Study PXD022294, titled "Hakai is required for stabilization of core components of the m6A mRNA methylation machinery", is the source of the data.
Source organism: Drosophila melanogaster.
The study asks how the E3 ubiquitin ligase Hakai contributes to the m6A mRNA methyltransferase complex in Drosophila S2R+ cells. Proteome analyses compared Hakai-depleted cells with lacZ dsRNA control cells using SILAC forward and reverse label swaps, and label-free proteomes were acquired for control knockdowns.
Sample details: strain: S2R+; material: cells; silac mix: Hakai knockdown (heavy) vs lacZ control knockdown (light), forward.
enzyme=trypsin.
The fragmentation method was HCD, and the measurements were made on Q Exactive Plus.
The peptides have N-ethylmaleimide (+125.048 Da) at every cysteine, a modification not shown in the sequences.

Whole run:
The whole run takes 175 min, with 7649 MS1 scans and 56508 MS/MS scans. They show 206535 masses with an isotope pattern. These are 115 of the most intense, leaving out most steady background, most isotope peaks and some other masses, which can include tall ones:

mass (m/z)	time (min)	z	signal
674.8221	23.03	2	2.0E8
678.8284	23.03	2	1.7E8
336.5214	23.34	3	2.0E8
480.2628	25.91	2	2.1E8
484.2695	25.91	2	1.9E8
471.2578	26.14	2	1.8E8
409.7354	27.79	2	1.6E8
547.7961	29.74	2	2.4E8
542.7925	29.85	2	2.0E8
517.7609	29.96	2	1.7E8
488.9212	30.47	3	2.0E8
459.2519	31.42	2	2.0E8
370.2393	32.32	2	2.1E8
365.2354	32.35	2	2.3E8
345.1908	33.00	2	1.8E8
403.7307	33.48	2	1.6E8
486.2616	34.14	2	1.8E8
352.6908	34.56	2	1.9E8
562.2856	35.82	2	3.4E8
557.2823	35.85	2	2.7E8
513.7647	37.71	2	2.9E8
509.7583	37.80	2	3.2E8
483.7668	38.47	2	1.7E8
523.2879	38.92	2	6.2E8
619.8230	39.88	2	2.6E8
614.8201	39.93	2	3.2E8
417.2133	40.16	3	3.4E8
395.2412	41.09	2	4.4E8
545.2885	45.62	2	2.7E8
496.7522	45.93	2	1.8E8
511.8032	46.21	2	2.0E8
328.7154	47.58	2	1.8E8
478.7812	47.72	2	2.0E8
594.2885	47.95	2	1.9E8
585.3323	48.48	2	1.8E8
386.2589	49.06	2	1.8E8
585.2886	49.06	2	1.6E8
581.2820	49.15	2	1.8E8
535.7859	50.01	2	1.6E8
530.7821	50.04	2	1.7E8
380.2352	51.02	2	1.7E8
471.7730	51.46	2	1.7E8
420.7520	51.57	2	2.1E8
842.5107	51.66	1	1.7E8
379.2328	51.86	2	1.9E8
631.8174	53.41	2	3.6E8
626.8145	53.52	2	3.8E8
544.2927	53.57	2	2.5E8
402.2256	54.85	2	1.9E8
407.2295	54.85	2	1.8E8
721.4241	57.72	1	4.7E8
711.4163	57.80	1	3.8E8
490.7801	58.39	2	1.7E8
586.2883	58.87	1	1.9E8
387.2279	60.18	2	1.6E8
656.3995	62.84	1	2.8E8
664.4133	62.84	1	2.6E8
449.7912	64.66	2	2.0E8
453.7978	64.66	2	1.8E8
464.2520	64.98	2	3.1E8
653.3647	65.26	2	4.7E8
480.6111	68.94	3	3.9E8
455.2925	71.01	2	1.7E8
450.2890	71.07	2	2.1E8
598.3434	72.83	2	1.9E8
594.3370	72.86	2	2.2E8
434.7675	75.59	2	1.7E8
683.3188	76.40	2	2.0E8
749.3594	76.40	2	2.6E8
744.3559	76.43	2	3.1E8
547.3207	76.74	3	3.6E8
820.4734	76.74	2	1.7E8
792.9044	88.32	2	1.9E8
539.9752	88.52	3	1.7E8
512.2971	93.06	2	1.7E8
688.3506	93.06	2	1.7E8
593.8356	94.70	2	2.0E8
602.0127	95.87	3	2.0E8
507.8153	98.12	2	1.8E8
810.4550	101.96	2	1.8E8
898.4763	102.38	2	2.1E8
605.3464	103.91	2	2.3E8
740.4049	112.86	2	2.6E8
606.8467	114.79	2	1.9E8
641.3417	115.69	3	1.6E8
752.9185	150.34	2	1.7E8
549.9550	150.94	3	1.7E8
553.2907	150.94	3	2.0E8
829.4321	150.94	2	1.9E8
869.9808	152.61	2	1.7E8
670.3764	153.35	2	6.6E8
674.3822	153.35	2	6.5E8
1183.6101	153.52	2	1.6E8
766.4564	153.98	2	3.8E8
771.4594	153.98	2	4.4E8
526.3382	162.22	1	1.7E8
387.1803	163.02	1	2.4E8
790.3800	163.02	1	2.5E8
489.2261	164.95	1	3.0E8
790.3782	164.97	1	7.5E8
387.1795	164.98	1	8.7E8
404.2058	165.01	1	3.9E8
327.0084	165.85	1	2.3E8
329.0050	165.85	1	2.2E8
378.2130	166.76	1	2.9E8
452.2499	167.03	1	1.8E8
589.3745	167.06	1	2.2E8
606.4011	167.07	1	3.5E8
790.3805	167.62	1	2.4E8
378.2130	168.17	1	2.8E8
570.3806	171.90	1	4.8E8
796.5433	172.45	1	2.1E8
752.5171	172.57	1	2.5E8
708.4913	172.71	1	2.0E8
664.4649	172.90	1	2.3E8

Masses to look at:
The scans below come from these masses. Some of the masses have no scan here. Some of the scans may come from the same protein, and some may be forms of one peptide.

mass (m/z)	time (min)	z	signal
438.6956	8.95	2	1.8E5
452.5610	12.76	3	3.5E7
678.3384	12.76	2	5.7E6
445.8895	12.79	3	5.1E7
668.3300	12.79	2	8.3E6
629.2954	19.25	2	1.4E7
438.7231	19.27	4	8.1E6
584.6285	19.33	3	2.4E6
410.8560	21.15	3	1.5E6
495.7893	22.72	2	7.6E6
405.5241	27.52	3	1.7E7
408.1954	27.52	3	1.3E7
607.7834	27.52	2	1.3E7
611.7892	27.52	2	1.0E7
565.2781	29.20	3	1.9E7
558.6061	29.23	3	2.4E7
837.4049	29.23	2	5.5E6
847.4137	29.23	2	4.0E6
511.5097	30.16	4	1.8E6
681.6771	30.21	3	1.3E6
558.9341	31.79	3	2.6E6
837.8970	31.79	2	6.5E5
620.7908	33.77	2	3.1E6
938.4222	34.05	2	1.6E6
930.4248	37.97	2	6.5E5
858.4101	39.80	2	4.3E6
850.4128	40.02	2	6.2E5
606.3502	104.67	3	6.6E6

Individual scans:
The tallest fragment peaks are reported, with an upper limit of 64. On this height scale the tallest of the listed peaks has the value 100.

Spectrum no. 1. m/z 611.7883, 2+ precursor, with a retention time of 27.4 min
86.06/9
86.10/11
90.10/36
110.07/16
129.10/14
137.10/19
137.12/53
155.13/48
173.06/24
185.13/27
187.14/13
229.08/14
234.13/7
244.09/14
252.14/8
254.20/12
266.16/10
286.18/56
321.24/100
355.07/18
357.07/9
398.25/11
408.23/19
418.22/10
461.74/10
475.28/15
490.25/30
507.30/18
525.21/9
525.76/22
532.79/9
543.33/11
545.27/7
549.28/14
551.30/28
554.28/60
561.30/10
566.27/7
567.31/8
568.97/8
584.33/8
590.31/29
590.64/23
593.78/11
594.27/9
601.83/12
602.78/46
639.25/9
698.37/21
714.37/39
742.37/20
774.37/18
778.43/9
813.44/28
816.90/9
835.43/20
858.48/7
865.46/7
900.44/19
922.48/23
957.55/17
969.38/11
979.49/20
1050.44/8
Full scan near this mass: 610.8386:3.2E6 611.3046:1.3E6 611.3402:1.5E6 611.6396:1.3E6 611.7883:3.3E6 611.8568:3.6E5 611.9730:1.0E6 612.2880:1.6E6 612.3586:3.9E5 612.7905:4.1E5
Possible peptides: {"DGAGSHNWGSVK(+8.01)": 0.99}
Source protein: LD07162p (vig, Q9V426)
Matched peaks: y11^2 554.28, y1-H2O 137.12, y1 155.13, precursor-H2O^2 602.78, y9^2 490.25, b2 173.06, y10^2 525.76, y6 698.37, y7 835.43, y9 979.49, H immonium 110.07, b3 244.09, y2 254.20, b10 969.38, y4 398.25, y7^2 418.22, y8^2 461.74, b7 639.25, b6 525.21, y5 584.33, y5-NH3 567.31, b11-H2O 1050.44, y11-H2O^2 545.27

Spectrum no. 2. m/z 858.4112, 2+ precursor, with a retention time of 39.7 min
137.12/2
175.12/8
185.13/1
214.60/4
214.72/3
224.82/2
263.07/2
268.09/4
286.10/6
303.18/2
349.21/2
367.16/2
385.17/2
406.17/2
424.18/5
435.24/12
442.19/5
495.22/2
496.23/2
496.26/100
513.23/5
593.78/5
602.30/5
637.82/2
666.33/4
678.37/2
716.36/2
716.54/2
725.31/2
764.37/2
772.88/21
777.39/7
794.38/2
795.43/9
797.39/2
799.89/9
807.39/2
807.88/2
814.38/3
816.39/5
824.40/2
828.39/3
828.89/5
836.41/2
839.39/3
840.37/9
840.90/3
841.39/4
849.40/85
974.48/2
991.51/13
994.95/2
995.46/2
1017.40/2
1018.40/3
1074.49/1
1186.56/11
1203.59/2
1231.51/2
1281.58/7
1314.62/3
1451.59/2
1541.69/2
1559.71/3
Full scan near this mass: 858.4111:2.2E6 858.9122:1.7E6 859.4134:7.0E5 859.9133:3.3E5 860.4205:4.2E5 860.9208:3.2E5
Possible peptides: {"(+42.01)-ENVGAPDGQQSRPYR": 0.75, "something else": 0.25}
Source protein: LD07162p (vig, Q9V426), if the peptide is right
Matched peaks: y8^2 496.26, precursor-H2O^2 849.40, y14^2 772.88, y8 991.51, y3 435.24, y10-NH3 1186.56, y1 175.12, b12 1281.58, b2 286.10, b5 513.23, y10-NH3^2 593.78, b4-H2O 424.18, y10^2 602.30, b4 442.19, y12^2 666.33, b2-H2O 268.09, y12-NH3 1314.62, y10 1203.59, b7 725.31, b14 1541.69, y14-NH3^2 764.37, b3-H2O 367.16, b3 385.17, y5 678.37, y11^2 637.82, y8-NH3 974.48, b5-H2O 495.22

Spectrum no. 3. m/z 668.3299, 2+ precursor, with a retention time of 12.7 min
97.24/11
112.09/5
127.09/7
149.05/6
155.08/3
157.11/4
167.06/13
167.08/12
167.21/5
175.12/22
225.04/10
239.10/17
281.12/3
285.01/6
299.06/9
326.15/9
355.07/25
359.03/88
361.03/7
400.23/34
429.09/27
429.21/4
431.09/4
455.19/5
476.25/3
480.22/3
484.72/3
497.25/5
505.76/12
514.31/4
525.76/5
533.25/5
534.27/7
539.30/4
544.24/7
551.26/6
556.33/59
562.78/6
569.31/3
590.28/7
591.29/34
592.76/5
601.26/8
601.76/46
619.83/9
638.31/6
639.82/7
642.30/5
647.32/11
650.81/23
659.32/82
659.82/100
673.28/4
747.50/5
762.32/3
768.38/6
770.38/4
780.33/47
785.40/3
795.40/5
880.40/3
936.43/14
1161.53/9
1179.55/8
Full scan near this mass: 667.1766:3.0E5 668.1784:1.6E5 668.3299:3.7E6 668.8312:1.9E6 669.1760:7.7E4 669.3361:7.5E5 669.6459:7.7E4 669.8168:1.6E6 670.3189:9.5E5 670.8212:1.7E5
Possible peptides: {"GPGGGPGAGGDRPQR": 0.99}
Source protein: LD07162p (vig, Q9V426)
Matched peaks: precursor-NH3^2 659.82, precursor-H2O^2 659.32, y4 556.33, b11 780.33, y3 400.23, y13^2 591.29, y1 175.12, b12 936.43, y10^2 505.76, b14 1161.53, b5 326.15, y14^2 639.82, y11^2 534.27, a2 127.09, b8 551.26, y7-NH3 768.38, y12^2 562.78, b8-H2O 533.25, int(PGAGGD) 455.19, y10-NH3^2 497.25, R-NH3 immonium 112.09, y11-NH3^2 525.76, y4-NH3 539.30, y1-H2O 157.11, b11-H2O 762.32, b7 480.22, y7 785.40, b2 155.08

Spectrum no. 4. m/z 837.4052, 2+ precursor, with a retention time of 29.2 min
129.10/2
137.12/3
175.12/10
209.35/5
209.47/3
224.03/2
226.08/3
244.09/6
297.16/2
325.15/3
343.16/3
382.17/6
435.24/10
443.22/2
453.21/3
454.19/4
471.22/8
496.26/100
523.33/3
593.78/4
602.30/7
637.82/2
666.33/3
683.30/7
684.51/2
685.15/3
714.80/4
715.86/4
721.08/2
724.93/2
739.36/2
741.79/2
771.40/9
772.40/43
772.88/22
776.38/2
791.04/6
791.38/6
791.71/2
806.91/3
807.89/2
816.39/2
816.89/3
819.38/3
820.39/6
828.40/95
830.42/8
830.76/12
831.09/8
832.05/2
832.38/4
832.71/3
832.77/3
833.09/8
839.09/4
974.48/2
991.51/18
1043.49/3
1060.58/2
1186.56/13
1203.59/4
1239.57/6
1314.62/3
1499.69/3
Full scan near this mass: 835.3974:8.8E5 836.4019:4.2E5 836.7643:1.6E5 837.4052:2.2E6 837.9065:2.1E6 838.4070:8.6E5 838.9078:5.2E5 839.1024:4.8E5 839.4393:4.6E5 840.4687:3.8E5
Possible peptides: {"ENVGAPDGQQSRPYR": 0.99}
Source protein: LD07162p (vig, Q9V426)
Matched peaks: y8^2 496.26, precursor-H2O^2 828.40, y14^2 772.88, y8 991.51, y10-NH3 1186.56, y1 175.12, y3 435.24, b5 471.22, b7 683.30, y10^2 602.30, b4-H2O 382.17, b12 1239.57, b2 244.09, y13^2 715.86, y10-NH3^2 593.78, b5-NH3 454.19, y10 1203.59, b5-H2O 453.21, b3 343.16, y12-NH3 1314.62, b14 1499.69, b3-H2O 325.15, y12^2 666.33, b2-H2O 226.08, y8-NH3 974.48, y11^2 637.82, a5 443.22

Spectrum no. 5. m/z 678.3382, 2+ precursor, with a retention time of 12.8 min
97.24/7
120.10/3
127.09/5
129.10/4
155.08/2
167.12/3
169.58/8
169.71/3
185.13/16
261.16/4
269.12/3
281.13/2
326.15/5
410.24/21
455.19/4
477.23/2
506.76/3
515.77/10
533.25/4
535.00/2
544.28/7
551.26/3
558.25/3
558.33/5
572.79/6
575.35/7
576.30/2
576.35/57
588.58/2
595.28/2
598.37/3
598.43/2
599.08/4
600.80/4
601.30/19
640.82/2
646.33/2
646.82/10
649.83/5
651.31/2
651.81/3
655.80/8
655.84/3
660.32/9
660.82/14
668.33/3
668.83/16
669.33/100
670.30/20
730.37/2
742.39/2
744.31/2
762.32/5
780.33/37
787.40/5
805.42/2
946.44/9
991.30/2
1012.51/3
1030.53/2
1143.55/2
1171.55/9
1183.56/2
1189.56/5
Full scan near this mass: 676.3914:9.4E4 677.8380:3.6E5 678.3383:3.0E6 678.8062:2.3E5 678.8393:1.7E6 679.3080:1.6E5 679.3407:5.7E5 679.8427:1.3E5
Compared with scan 3, this peptide measures about 20.02 Da heavier. Shared peaks include that scan's b2, b5, b8 and b11. Shifted by that mass, divided by the ion's charge: that scan's y4 to 576.35, y7 to 805.42, y10^2 to 515.77, y11^2 to 544.28, y12^2 to 572.79.
Possible peptides: {"GPGGGPGAGGDR(+10.01)PQR(+10.01)": 0.99}
Source protein: LD07162p (vig, Q9V426)
Matched peaks: precursor-H2O^2 669.33, y4 576.35, b11 780.33, y3 410.24, y13^2 601.30, y1 185.13, y10^2 515.77, b12 946.44, b14 1171.55, y11^2 544.28, y12^2 572.79, y14^2 649.83, b5 326.15, b11-H2O 762.32, y4-H2O 558.33, a2 127.09, int(PGAGGD) 455.19, b8-H2O 533.25, b8 551.26, b4 269.12, y1-H2O 167.12, y10-H2O^2 506.76, b2 155.08, y7 805.42, y10 1030.53, a14 1143.55, y14-H2O^2 640.82

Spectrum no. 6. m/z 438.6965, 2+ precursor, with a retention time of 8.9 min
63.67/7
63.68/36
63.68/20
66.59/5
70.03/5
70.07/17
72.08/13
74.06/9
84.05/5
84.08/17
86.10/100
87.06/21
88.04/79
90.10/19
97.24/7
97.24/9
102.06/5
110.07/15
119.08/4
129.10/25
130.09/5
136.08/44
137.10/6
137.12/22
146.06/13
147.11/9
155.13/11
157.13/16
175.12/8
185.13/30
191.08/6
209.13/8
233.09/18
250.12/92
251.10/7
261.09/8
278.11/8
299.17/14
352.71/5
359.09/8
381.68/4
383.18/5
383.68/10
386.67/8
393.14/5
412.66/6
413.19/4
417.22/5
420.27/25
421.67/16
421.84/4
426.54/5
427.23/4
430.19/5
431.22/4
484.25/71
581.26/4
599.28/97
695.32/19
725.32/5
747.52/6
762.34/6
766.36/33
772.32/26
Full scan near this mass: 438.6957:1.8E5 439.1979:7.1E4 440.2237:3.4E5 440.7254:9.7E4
Possible peptides: {"NYDGQNR(+10.01)": 0.99}
Source protein: LD07162p (vig, Q9V426)
Matched peaks: y5 599.28, a2 250.12, D immonium 88.04, y4 484.25, Y immonium 136.08, y1 185.13, a1 87.06, y2 299.17, b2-NH3 261.09, b2 278.11, y6 762.34, Q-NH3 immonium 84.05, b3 393.14, y6^2 381.68, y3 427.23

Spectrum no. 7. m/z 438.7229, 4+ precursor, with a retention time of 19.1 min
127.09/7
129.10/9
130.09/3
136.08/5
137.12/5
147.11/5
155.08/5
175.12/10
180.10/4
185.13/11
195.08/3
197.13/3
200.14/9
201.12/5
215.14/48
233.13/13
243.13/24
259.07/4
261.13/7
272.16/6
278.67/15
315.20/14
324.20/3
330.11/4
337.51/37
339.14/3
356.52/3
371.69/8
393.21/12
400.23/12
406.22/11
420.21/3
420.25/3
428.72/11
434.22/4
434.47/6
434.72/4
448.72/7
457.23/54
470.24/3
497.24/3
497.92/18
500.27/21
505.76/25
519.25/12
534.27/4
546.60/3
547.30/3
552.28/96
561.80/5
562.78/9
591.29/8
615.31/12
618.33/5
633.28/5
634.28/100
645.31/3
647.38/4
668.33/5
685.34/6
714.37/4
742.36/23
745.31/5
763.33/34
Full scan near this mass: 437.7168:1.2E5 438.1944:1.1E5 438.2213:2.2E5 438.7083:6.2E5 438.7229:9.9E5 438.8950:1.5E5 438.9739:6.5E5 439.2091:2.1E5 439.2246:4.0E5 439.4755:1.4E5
Compared with scan 3, this peptide measures about 416.22 Da heavier. The peaks in common include scan 3's y1, y3, y10^2, y11^2, y12^2 and y13^2. Shifted by that mass: scan 3's b5 to 742.36 (b8 here).
Possible peptides: {"PYRGPGGGPGAGGDRPQR": 0.99}
Source protein: LD07162p (vig, Q9V426)
Matched peaks: y17^3 552.28, y9^2 457.23, y10^3 337.51, y10^2 505.76, b8 742.36, y16^3 497.92, y4^2 278.67, a2 233.13, y3 400.23, y7^2 393.21, y8^2 428.72, y1 175.12, y12^2 562.78, y13^2 591.29, b8^2 371.69, b2 261.13, int(GP-CO) 127.09, b10^2 448.72, b7 685.34, precursor-H2O^4 13C 434.47, y15^2 668.33, Y immonium 136.08, int(GP) 155.08, y11^2 534.27, a8 714.37, precursor-H2O^4 13C2 434.72, precursor-H2O^4 434.22, y11^3 356.52, b9^2 420.21

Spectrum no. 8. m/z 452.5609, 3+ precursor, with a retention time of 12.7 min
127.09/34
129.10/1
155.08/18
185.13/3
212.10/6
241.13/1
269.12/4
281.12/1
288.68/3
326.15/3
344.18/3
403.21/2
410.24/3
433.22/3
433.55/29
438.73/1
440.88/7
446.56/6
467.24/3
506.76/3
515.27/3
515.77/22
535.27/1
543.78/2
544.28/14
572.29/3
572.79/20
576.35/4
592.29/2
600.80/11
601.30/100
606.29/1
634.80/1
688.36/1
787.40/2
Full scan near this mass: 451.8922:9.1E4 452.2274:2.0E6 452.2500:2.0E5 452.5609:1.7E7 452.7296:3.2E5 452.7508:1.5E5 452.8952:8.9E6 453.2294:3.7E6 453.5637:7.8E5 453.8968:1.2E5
Same neutral mass as scan 5, at another charge and at about the same time. Shared peaks include scan 5's b5, y1, y3, y4, y10^2, y11^2, y12^2 and y13^2.
Possible peptides: {"GPGGGPGAGGDR(+10.01)PQR(+10.01)": 0.99}
Source protein: LD07162p (vig, Q9V426)
Matched peaks: y13^2 601.30, a2 127.09, y14^3 433.55, y10^2 515.77, y12^2 572.79, b2 155.08, y11^2 544.28, precursor-H2O^3 446.56, b3 212.10, y4 576.35, b4 269.12, y9^2 467.24, y4^2 288.68, b5 326.15, y1 185.13, y3 410.24, y7^2 403.21, y13-H2O^2 592.29, a4 241.13, y8^2 438.73

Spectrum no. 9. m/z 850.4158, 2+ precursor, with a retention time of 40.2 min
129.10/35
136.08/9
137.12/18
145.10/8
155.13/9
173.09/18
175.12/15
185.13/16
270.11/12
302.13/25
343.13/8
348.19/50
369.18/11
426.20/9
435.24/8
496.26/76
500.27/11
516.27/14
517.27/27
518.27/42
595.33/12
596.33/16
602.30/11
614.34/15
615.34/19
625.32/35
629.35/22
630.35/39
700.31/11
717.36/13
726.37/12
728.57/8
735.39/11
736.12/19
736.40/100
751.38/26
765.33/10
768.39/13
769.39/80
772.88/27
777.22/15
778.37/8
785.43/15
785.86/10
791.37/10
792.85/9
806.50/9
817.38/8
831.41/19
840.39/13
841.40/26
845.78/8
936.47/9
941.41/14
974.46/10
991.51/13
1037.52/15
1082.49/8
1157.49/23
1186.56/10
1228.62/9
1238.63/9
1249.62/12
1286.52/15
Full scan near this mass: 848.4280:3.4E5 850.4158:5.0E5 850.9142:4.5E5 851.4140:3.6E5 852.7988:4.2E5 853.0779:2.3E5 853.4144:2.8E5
Against scan 4, this peptide measures about 26.02 Da heavier. Shared peaks include that scan's y1, y3, y8, y8^2, y10^2 and y14^2. Moved by the same mass: scan 4's b2 to 270.11, b3 to 369.18.
Possible peptides: {"(+26.02)-ENVGAPDGQQSRPYR": 0.90}
Source protein: LD07162p (vig, Q9V426)
Matched peaks: y8^2 496.26, y14^2 772.88, y1 175.12, y8 991.51, b2 270.11, y10^2 602.30, b3 369.18, y10-NH3 1186.56, b4 426.20, Y immonium 136.08, y3 435.24

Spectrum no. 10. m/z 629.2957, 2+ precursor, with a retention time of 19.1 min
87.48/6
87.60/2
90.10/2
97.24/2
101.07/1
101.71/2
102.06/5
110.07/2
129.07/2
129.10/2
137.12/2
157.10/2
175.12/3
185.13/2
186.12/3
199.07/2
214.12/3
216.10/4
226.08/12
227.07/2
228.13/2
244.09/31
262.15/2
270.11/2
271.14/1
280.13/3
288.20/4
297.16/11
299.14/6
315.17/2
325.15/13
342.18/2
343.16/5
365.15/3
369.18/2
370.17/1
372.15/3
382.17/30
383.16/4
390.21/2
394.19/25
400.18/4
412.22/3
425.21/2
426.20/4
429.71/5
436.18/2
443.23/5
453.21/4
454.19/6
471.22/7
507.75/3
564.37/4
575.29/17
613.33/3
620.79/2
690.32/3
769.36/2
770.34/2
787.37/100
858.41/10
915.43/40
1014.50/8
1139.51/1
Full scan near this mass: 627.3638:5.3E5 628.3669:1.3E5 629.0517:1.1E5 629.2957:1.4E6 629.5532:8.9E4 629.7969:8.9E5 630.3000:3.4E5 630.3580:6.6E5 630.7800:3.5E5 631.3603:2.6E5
Against scan 4, the neutral mass is about 416.22 Da lighter. Shared peaks include scan 4's b2, b3, b5 and y1. Moved by the same mass, divided by the ion's charge: that scan's y8 to 575.29 (y5 here), y10 to 787.37 (y7 here), y10^2 to 394.19 (y7^2 here), y11^2 to 429.71 (y8^2 here), y13^2 to 507.75 (y10^2 here).
Possible peptides: {"ENVGAPDGQQSR": 0.99}
Source protein: LD07162p (vig, Q9V426)
Matched peaks: y7 787.37, y9 915.43, b2 244.09, b4-H2O 382.17, y7^2 394.19, y5 575.29, b3-H2O 325.15, b2-H2O 226.08, y8 858.41, y10 1014.50, b5 471.22, b5-NH3 454.19, a5 443.23, b3 343.16, y8^2 429.71, a1 102.06, b4 400.18, a2 216.10, b5-H2O 453.21, b4-NH3 383.16, y10^2 507.75, y1 175.12, y6 690.32, int(NV) 214.12, int(NV-CO) 186.12, int(VG) 157.10, y2 262.15, int(PDG) 270.11, int(VGA) 228.13, y3 390.21, precursor-NH3^2 620.79, int(NVGA) 342.18, a3 315.17, int(VG-CO) 129.10, b2-NH3 227.07, y7-H2O 769.36, int(GA) 129.07, y7-NH3 770.34, Q immonium 101.07, int(NVG) 271.14

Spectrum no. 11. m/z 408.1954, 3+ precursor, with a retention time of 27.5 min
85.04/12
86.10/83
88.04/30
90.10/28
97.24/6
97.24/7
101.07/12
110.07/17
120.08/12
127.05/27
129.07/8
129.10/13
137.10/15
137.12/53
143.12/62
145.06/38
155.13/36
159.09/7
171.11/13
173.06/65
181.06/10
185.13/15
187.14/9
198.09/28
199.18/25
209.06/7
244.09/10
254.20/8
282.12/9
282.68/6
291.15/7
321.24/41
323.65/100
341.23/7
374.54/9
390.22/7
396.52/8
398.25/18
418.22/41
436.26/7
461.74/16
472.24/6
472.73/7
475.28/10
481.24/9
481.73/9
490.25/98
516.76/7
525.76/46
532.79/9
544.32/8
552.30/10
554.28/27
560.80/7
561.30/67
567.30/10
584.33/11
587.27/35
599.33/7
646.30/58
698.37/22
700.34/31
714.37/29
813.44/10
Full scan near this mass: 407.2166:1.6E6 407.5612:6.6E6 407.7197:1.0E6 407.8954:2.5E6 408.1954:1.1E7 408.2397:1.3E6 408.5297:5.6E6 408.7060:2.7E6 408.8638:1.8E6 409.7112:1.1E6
Same neutral mass as scan 1, in a different charge state and at about the same time. Shared peaks include that scan's y4, y5, y6, y7^2, y8^2, y9^2, y10^2 and y11^2.
Possible peptides: {"DGAGSHNWGSVK(+8.01)": 0.99}
Source protein: LD07162p (vig, Q9V426)
Matched peaks: y9^2 490.25, b2 173.06, y1-H2O 137.12, y10^2 525.76, y7^2 418.22, a2 145.06, y1 155.13, a1 88.04, y11^2 554.28, y6 698.37, y4 398.25, H immonium 110.07, y8^2 461.74, y5 584.33, y5-NH3 567.30, b3 244.09, int(GSH) 282.12, y9-NH3^2 481.73, y9-H2O^2 481.24, y2 254.20, y10-H2O^2 516.76, W immonium 159.09, y3 341.23

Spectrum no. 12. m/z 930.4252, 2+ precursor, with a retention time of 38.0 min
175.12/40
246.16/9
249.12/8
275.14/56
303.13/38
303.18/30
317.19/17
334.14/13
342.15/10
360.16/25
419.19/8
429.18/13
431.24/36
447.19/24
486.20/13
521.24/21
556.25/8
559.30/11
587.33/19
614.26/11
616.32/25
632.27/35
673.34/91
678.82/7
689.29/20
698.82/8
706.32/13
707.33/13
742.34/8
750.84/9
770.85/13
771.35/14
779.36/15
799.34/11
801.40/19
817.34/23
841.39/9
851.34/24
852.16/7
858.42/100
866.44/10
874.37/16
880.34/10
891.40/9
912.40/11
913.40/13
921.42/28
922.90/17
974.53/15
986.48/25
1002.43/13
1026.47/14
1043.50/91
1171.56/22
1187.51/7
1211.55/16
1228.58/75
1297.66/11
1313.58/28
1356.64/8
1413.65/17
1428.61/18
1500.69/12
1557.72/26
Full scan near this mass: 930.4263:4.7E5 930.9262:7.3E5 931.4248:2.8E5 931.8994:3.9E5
Possible peptides: {"(+26.02)-EFGSGQGQGQGQGGQQQR": 0.85, "something else": 0.15}
Source protein: LD07162p (vig, Q9V426)
Matched peaks: y8 858.42, y10 1043.50, y6 673.34, y12 1228.58, a2 275.14, y1 175.12, b2 303.13, y3 431.24, b6 632.27, y2 303.18, precursor-H2O^2 921.42, y16 1557.72, b3 360.16, y5 616.32, y9 986.48, b4 447.19, b8 817.34, y11 1171.56, b7 689.29, y7 801.40, y14 1413.65, b9 874.37, y12-NH3 1211.55, y16^2 779.36, y16-NH3^2 13C 771.35, y10-NH3 1026.47, b4-H2O 429.18, y14^2 707.33, b5-H2O 486.20, y16-NH3^2 770.85, b10 1002.43, y15 1500.69, y4 559.30, b6-H2O 614.26, b8-H2O 799.34, b3-H2O 342.15, y15^2 750.84, y8-NH3 841.39, y14-NH3^2 698.82, a4 419.19, y15-NH3^2 742.34, y13 1356.64, b12 1187.51, y13^2 678.82

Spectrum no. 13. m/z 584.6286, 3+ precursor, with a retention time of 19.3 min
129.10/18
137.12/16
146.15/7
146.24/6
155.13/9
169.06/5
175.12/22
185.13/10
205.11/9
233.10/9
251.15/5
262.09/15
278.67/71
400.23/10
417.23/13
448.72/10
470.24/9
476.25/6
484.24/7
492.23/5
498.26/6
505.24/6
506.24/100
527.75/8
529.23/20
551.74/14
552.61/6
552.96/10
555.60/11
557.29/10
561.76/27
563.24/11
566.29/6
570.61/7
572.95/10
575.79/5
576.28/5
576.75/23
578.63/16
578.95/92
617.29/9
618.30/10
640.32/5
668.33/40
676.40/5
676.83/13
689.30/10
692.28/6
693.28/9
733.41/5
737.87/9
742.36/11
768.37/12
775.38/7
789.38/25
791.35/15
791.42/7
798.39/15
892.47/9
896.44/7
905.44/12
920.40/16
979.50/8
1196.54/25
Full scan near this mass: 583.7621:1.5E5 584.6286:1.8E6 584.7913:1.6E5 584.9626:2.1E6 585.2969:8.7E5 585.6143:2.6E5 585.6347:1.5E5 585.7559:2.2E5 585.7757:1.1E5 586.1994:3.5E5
Same neutral mass as scan 7, in a different charge state and at about the same time. Recurring here: scan 7's b8, b10^2, y1, y3, y4^2 and y15^2.
Possible peptides: {"PYRGPGGGPGAGGDRPQR": 0.90}
Source protein: LD07162p (vig, Q9V426)
Matched peaks: precursor-NH3^3 578.95, y4^2 278.67, y15^2 668.33, b14 1196.54, b17^2 789.38, y1 175.12, precursor-H2O^3 578.63, b15^2 676.83, b3 417.23, y7-NH3 768.37, b8 742.36, y3 400.23, b10^2 448.72, y16-NH3^2 737.87, b10 896.44, b11^2 484.24

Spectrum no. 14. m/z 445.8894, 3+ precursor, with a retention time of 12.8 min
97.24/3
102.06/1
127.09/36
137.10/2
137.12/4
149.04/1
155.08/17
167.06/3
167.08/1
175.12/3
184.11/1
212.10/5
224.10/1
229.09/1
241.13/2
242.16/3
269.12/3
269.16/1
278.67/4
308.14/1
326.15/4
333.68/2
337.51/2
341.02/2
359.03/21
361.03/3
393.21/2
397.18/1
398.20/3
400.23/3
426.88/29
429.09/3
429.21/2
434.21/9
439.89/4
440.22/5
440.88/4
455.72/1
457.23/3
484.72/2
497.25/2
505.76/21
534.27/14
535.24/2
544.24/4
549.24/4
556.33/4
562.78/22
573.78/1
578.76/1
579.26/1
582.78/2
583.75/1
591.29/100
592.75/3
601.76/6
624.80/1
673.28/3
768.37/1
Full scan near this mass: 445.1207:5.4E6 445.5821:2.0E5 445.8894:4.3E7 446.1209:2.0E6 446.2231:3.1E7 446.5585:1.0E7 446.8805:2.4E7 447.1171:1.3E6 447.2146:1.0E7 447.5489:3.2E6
Same neutral mass as scan 3, in a different charge state and at about the same time. Shared peaks include scan 3's b5, y1, y3, y4, y10^2, y11^2, y12^2 and y13^2.
Possible peptides: {"GPGGGPGAGGDRPQR": 0.99}
Source protein: LD07162p (vig, Q9V426)
Matched peaks: y13^2 591.29, a2 127.09, y14^3 426.88, y12^2 562.78, y10^2 505.76, b2 155.08, y11^2 534.27, b3 212.10, precursor-NH3^3 440.22, precursor-H2O^3 439.89, b5 326.15, y4^2 278.67, y4 556.33, b4 269.12, y9^2 457.23, y3 400.23, y1 175.12, y7^2 393.21, y10-NH3^2 497.25, a4 241.13, y13-NH3^2 582.78, b5-H2O 308.14, y7-NH3 768.37, a3 184.11

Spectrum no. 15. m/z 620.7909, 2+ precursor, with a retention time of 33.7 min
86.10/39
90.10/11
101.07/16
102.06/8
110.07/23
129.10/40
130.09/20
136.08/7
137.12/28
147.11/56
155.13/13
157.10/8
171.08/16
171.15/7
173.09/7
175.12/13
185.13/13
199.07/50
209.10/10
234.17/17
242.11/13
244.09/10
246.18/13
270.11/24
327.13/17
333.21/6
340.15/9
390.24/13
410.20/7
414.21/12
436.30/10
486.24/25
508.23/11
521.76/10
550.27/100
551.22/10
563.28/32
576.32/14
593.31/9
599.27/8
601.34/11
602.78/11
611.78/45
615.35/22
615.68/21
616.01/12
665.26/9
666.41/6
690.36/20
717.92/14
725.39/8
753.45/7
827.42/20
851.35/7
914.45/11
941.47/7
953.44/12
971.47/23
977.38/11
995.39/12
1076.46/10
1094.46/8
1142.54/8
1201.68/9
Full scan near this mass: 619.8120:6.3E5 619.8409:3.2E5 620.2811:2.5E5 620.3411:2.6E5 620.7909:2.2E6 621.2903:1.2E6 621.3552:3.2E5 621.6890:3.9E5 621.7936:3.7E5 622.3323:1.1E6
Possible peptides: {"(+26.02)-DGAGSHNWGSVK": 0.85, "something else": 0.15}
Source protein: LD07162p (vig, Q9V426)
Matched peaks: y11^2 550.27, y1 147.11, b2 199.07, precursor-H2O^2 611.78, y1-H2O 129.10, y9^2 486.24, b3 270.11, y9 971.47, H immonium 110.07, y1-NH3 130.09, y7 827.42, y6 690.36, b4 327.13, a2 171.08, y5 576.32, y4 390.24, a3 242.11, y2 246.18, b10 995.39, y7^2 414.21, b10-H2O 977.38, y8 914.45, b6 551.22, y10^2 521.76, b11-H2O 1076.46, b7 665.26, b11 1094.46, b8 851.35, y3 333.21

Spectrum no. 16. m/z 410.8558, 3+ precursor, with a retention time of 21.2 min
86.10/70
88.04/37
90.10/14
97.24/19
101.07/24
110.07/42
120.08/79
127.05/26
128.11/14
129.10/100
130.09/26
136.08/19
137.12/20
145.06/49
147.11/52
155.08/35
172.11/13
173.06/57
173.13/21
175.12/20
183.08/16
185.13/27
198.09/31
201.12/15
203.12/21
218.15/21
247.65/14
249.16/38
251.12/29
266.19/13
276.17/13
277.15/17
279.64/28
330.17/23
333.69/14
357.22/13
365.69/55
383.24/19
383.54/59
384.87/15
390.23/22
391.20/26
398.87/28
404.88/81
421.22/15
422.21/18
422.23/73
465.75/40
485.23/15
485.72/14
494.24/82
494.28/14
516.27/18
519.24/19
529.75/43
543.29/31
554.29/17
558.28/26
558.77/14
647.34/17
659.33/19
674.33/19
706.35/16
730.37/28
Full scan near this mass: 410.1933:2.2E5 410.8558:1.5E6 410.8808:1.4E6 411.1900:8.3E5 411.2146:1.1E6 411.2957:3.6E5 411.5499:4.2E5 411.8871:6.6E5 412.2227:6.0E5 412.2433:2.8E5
Relative to scan 11, this peptide measures about 7.98 Da heavier. Recurring here: that scan's b2. Shifted by that mass, divided by the ion's charge: scan 11's y6 to 706.35, y7^2 to 422.21, y9^2 to 494.24, y10^2 to 529.75.
Possible peptides: {"DGAGSHNW(+15.99)GSVK": 0.75, "something else": 0.25}
Source protein: LD07162p (vig, Q9V426), if the peptide is right
Matched peaks: y1-H2O 129.10, y9^2 494.24, b2 173.06, y1 147.11, a2 145.06, y10^2 529.75, H immonium 110.07, a1 88.04, y1-NH3 130.09, y4 390.23, y7^2 422.21, y6 706.35, y9-H2O^2 485.23, y9-NH3^2 485.72

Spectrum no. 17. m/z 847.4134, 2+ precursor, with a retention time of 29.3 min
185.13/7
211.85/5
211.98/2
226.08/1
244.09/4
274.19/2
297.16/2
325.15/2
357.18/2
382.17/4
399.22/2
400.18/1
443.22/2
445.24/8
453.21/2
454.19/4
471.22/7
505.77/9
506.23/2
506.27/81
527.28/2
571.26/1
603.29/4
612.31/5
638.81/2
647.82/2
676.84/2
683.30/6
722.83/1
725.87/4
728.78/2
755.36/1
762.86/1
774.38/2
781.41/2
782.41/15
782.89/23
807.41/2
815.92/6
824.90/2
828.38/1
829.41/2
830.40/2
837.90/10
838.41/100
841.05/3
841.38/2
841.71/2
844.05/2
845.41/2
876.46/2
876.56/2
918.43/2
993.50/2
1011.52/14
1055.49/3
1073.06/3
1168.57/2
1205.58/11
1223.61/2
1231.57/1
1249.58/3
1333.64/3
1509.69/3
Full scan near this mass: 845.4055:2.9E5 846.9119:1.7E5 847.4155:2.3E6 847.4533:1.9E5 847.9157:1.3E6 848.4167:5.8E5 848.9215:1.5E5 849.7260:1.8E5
Compared with scan 4, the neutral mass is about 20.02 Da heavier. Shared peaks include scan 4's b2, b5 and b7. Moved by the same mass, divided by the ion's charge: scan 4's y8 to 1011.52, y8^2 to 506.27, y10 to 1223.61, y10^2 to 612.31, y11^2 to 647.82.
Possible peptides: {"ENVGAPDGQQSR(+10.01)PYR(+10.01)": 0.99}
Source protein: LD07162p (vig, Q9V426)
Matched peaks: precursor-H2O^2 838.41, y8^2 506.27, y14^2 782.89, y8 1011.52, y3 445.24, y1 185.13, b5 471.22, b7 683.30, y10^2 612.31, b2 244.09, b4-H2O 382.17, b5-NH3 454.19, y13^2 725.87, b12 1249.58, b14 1509.69, y10 1223.61, a5 443.22, b3-H2O 325.15, y11^2 647.82, b5-H2O 453.21, y11-H2O^2 638.81, y14-NH3^2 774.38, b12-H2O 1231.57, b2-H2O 226.08, b4 400.18

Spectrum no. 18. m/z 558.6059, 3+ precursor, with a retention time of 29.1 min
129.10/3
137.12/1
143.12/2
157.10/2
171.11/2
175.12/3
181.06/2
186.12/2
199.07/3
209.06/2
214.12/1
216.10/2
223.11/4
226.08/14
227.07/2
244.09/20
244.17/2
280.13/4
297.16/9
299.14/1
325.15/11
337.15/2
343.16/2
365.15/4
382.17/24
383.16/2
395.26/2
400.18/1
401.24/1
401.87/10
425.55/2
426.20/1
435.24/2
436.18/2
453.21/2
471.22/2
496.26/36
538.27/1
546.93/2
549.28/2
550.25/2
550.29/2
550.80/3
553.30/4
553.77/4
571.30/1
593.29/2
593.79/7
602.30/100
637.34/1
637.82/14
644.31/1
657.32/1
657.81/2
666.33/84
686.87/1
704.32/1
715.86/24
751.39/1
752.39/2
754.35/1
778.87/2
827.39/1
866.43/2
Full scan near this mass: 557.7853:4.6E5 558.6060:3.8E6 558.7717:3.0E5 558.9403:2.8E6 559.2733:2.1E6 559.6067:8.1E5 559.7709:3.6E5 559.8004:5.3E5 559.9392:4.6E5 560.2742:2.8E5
Same neutral mass as scan 4, in a different charge state and at about the same time. Recurring here: scan 4's b5, y1, y3, y8^2, y10^2, y11^2, y12^2 and y13^2.
Possible peptides: {"ENVGAPDGQQSRPYR": 0.99}
Source protein: LD07162p (vig, Q9V426)
Matched peaks: y10^2 602.30, y12^2 666.33, y8^2 496.26, b4-H2O 382.17, y13^2 715.86, b2 244.09, y11^2 637.82, b2-H2O 226.08, b3-H2O 325.15, y10-NH3^2 593.79, y9^2 553.77, y1 175.12, int(VG-CO) 129.10, a2 216.10, y3 435.24, int(VG) 157.10, b2-NH3 227.07, b3 343.16, int(NV-CO) 186.12, b4-NH3 383.16, b5-H2O 453.21, b5 471.22, y10-H2O^2 593.29, y12-NH3^2 657.81, int(NV) 214.12, y12-H2O^2 657.32, b4 400.18

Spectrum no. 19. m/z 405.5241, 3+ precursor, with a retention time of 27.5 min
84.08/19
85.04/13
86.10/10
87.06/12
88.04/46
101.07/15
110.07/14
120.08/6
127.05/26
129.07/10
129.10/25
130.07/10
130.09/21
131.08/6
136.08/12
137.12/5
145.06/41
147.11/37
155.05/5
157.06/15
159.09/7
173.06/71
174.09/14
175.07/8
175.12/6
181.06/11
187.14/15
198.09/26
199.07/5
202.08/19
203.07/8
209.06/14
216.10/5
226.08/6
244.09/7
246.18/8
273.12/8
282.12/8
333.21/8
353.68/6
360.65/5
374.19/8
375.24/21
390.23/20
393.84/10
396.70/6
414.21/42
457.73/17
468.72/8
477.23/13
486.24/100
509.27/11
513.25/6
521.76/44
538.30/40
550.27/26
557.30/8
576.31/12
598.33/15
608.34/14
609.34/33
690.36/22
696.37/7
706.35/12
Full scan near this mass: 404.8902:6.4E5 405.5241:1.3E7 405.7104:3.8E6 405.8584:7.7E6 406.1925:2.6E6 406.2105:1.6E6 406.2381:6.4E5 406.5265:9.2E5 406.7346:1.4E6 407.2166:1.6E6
Relative to scan 1, this peptide measures about 8.01 Da lighter. Shared peaks include scan 1's b2 and b3. Shifted by that mass: that scan's y1 to 147.11, y2 to 246.18, y4 to 390.23, y5 to 576.31, y6 to 690.36.
Possible peptides: {"DGAGSHNWGSVK": 0.99}
Source protein: LD07162p (vig, Q9V426)
Matched peaks: y9^2 486.24, b2 173.06, a1 88.04, y10^2 521.76, y7^2 414.21, a2 145.06, y1 147.11, y11^2 550.27, y1-H2O 129.10, y6 690.36, y1-NH3 130.09, y4 390.23, K-NH3 immonium 84.08, y8^2 457.73, int(GA-CO) 101.07, H immonium 110.07, y9-H2O^2 477.23, N immonium 87.06, y5 576.31, int(GA) 129.07, y2 246.18, int(GSH) 282.12, int(GAGS) 273.12, y3 333.21, b3 244.09, W immonium 159.09, b3-H2O 226.08, b2-H2O 155.05, a3 216.10

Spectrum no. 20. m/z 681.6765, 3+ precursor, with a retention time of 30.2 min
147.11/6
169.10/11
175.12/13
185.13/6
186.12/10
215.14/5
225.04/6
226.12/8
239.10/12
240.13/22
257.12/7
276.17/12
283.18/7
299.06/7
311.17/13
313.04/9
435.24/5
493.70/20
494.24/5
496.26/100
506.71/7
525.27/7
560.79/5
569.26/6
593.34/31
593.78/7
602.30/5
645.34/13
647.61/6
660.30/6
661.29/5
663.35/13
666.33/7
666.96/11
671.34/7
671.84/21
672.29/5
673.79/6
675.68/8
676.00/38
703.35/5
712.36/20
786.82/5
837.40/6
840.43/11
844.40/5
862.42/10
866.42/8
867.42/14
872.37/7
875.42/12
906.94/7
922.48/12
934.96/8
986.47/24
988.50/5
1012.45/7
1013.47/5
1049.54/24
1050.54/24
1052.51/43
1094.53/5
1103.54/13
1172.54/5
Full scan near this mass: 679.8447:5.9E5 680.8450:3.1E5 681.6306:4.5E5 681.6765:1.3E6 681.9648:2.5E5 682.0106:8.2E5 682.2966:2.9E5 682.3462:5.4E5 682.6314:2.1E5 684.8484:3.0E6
Against scan 18, the neutral mass is about 369.21 Da heavier. The peaks in common include scan 18's y1, y3, y8^2, y10^2 and y12^2. Moved by the same mass: that scan's b5 to 840.43 (b8 here).
Possible peptides: {"NVRENVGAPDGQQSRPYR": 0.90}
Source protein: LD07162p (vig, Q9V426)
Matched peaks: y8^2 496.26, b10 1052.51, precursor-NH3^3 676.00, y1 175.12, b8 840.43, a2 186.12, precursor-H2O^3 675.68, int(GAP) 226.12, b17^2 934.96, y12^2 666.33, y16-NH3^2 906.94, y10-NH3^2 593.78, y15^2 837.40, y3 435.24, y10^2 602.30

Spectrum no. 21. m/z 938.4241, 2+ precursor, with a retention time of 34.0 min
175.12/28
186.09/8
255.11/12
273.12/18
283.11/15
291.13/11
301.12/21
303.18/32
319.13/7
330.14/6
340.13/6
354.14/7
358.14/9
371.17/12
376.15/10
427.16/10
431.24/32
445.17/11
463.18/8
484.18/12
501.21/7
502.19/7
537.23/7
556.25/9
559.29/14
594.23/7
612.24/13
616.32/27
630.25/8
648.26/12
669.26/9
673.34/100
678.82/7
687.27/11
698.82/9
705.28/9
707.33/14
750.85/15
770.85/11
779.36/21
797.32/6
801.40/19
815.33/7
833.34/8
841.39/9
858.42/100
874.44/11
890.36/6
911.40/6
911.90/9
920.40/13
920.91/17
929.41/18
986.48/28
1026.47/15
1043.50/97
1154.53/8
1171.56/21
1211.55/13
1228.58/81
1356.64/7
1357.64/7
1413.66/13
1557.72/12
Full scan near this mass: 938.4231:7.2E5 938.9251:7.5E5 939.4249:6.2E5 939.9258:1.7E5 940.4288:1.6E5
Possible peptides: {"(+42.01)-EFGSGQGQGQGQGGQQQR": 0.40, "something else": 0.60}
Source protein: LD07162p (vig, Q9V426), if the peptide is right
Matched peaks: y8 858.42, y6 673.34, y10 1043.50, y12 1228.58, y2 303.18, y3 431.24, y1 175.12, y9 986.48, y5 616.32, b2-H2O 301.12, y11 1171.56, y16^2 779.36, y7 801.40, precursor-H2O^2 929.41, y10-NH3 1026.47, y15^2 750.85, y4 559.29, y14^2 707.33, y14 1413.66, y12-NH3 1211.55, y16 1557.72, b6 648.26, int(GQGQ) 371.17, b7-H2O 687.27, b4-H2O 445.17, a2 291.13, y16-NH3^2 770.85, b3 376.15, b7 705.28, y14-NH3^2 698.82, b3-H2O 358.14, y8-NH3 841.39, y11-NH3 1154.53, b6-H2O 630.25, int(GQ) 186.09, b4 463.18, b8 833.34, b5-H2O 502.19, y13 13C 1357.64, b2 319.13, b8-H2O 815.33, y13 1356.64, y13^2 678.82, int(GSGQ) 330.14, b9 890.36

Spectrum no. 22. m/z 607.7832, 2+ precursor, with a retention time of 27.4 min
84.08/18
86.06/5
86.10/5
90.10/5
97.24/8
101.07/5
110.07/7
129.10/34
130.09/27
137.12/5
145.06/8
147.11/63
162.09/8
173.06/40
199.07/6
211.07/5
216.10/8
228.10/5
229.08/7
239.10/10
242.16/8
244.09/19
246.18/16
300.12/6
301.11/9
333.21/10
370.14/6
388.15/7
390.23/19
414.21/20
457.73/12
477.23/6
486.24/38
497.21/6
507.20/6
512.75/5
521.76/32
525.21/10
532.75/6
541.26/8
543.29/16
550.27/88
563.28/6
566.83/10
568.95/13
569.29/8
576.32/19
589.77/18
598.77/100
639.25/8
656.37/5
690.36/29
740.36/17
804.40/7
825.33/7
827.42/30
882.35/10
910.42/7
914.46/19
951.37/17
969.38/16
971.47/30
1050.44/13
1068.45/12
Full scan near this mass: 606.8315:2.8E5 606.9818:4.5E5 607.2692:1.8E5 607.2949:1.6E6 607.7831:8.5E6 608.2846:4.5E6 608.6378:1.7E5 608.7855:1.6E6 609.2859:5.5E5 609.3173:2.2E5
The same neutral mass as scan 19, at another charge and at about the same time. Shared peaks include that scan's y4, y5, y6, y7^2, y8^2, y9^2, y10^2 and y11^2.
Possible peptides: {"DGAGSHNWGSVK": 0.99}
Source protein: LD07162p (vig, Q9V426)
Matched peaks: y11^2 550.27, y1 147.11, b2 173.06, y9^2 486.24, y1-H2O 129.10, y10^2 521.76, y7 827.42, y9 971.47, y6 690.36, y1-NH3 130.09, y7^2 414.21, y4 390.23, y5 576.32, b3 244.09, K-NH3 immonium 84.08, b10-H2O 951.37, b10 969.38, y2 246.18, b11-H2O 1050.44, y8^2 457.73, b11 1068.45, y3 333.21, b6 525.21, b9 882.35, b4 301.11, y11-H2O^2 541.26, b7 639.25, a2 145.06, a3 216.10, b5 388.15, b8 825.33, H immonium 110.07, y9-H2O^2 477.23, b6-H2O 507.20, b5-H2O 370.14, a6 497.21, y10-H2O^2 512.75

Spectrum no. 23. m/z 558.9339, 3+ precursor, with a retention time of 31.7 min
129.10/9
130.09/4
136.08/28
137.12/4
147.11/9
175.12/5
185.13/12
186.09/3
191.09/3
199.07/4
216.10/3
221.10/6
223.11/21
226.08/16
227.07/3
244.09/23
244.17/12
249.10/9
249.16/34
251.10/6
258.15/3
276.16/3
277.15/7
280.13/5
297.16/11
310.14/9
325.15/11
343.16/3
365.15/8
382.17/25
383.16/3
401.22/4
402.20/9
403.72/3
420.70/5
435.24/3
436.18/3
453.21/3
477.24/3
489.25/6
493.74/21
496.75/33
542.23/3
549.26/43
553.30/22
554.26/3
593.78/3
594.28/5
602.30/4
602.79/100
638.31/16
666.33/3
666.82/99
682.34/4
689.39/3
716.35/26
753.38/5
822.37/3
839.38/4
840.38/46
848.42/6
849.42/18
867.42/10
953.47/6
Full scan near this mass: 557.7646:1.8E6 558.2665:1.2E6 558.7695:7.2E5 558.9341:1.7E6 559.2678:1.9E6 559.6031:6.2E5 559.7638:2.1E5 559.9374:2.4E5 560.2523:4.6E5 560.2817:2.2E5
Relative to scan 18, this peptide measures about 0.98 Da heavier. The peaks in common include that scan's b2, b3, y1 and y3. Shifted by that mass, divided by the ion's charge: scan 18's y8^2 to 496.75, y9^2 to 554.26, y10^2 to 602.79, y11^2 to 638.31, y12^2 to 666.82.
Possible peptides: {"ENVGAPDGQ(+0.98)QSRPYR": 0.85, "ENVGAPDGQQ(+0.98)SRPYR": 0.10}
Source protein: LD07162p (vig, Q9V426)
Matched peaks (best match): y10^2 602.79, y12^2 666.82, y8^2 496.75, Y immonium 136.08, y13^2 716.35, b4-H2O 382.17, b2 244.09, y11^2 638.31, b2-H2O 226.08, b3-H2O 325.15, y10-NH3^2 594.28, y1 175.12, b4-NH3 383.16, y3 435.24, y9^2 554.26, b2-NH3 227.07, b3 343.16, y10-H2O^2 593.78, y6^2 403.72, b5-H2O 453.21, a2 216.10

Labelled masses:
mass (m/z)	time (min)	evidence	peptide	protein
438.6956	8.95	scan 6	NYDGQNR(+10.01)	vig
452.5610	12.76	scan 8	GPGGGPGAGGDR(+10.01)PQR(+10.01)	vig
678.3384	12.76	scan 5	GPGGGPGAGGDR(+10.01)PQR(+10.01)	vig
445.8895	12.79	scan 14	GPGGGPGAGGDRPQR	vig
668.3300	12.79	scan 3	GPGGGPGAGGDRPQR	vig
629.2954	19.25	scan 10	ENVGAPDGQQSR	vig
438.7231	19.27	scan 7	PYRGPGGGPGAGGDRPQR	vig
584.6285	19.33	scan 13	PYRGPGGGPGAGGDRPQR	vig
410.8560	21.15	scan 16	DGAGSHNW(+15.99)GSVK (uncertain)	vig, if the peptide is right
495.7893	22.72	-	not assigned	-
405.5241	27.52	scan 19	DGAGSHNWGSVK	vig
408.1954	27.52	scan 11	DGAGSHNWGSVK(+8.01)	vig
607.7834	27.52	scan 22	DGAGSHNWGSVK	vig
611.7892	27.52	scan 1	DGAGSHNWGSVK(+8.01)	vig
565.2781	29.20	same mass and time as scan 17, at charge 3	ENVGAPDGQQSR(+10.01)PYR(+10.01)	vig
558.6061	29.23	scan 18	ENVGAPDGQQSRPYR	vig
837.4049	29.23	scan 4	ENVGAPDGQQSRPYR	vig
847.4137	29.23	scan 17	ENVGAPDGQQSR(+10.01)PYR(+10.01)	vig
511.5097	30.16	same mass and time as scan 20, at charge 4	NVRENVGAPDGQQSRPYR	vig
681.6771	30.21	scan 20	NVRENVGAPDGQQSRPYR	vig
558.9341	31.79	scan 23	ENVGAPDGQ(+0.98)QSRPYR (site uncertain)	vig
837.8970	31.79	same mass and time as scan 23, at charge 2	ENVGAPDGQ(+0.98)QSRPYR (site uncertain)	vig
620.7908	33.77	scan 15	(+26.02)-DGAGSHNWGSVK	vig
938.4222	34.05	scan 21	(+42.01)-EFGSGQGQGQGQGGQQQR (only a guess)	vig, if the peptide is right
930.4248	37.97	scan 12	(+26.02)-EFGSGQGQGQGQGGQQQR	vig
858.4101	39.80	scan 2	(+42.01)-ENVGAPDGQQSRPYR (uncertain)	vig, if the peptide is right
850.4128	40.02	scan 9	(+26.02)-ENVGAPDGQQSRPYR	vig
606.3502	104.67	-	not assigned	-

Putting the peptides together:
- Scans 1, 3, 4, 5, 6, 7, 8, 9, 10, 11, 12, 13, 14, 15, 17, 18, 19, 20, 22 and 23: 8 peptides of LD07162p (vig, Q9V426). These scans cover residues 136-153, 175-207, 211-217 and 239-250 of its 490 residues. Scans 2, 16 and 21 may belong here too.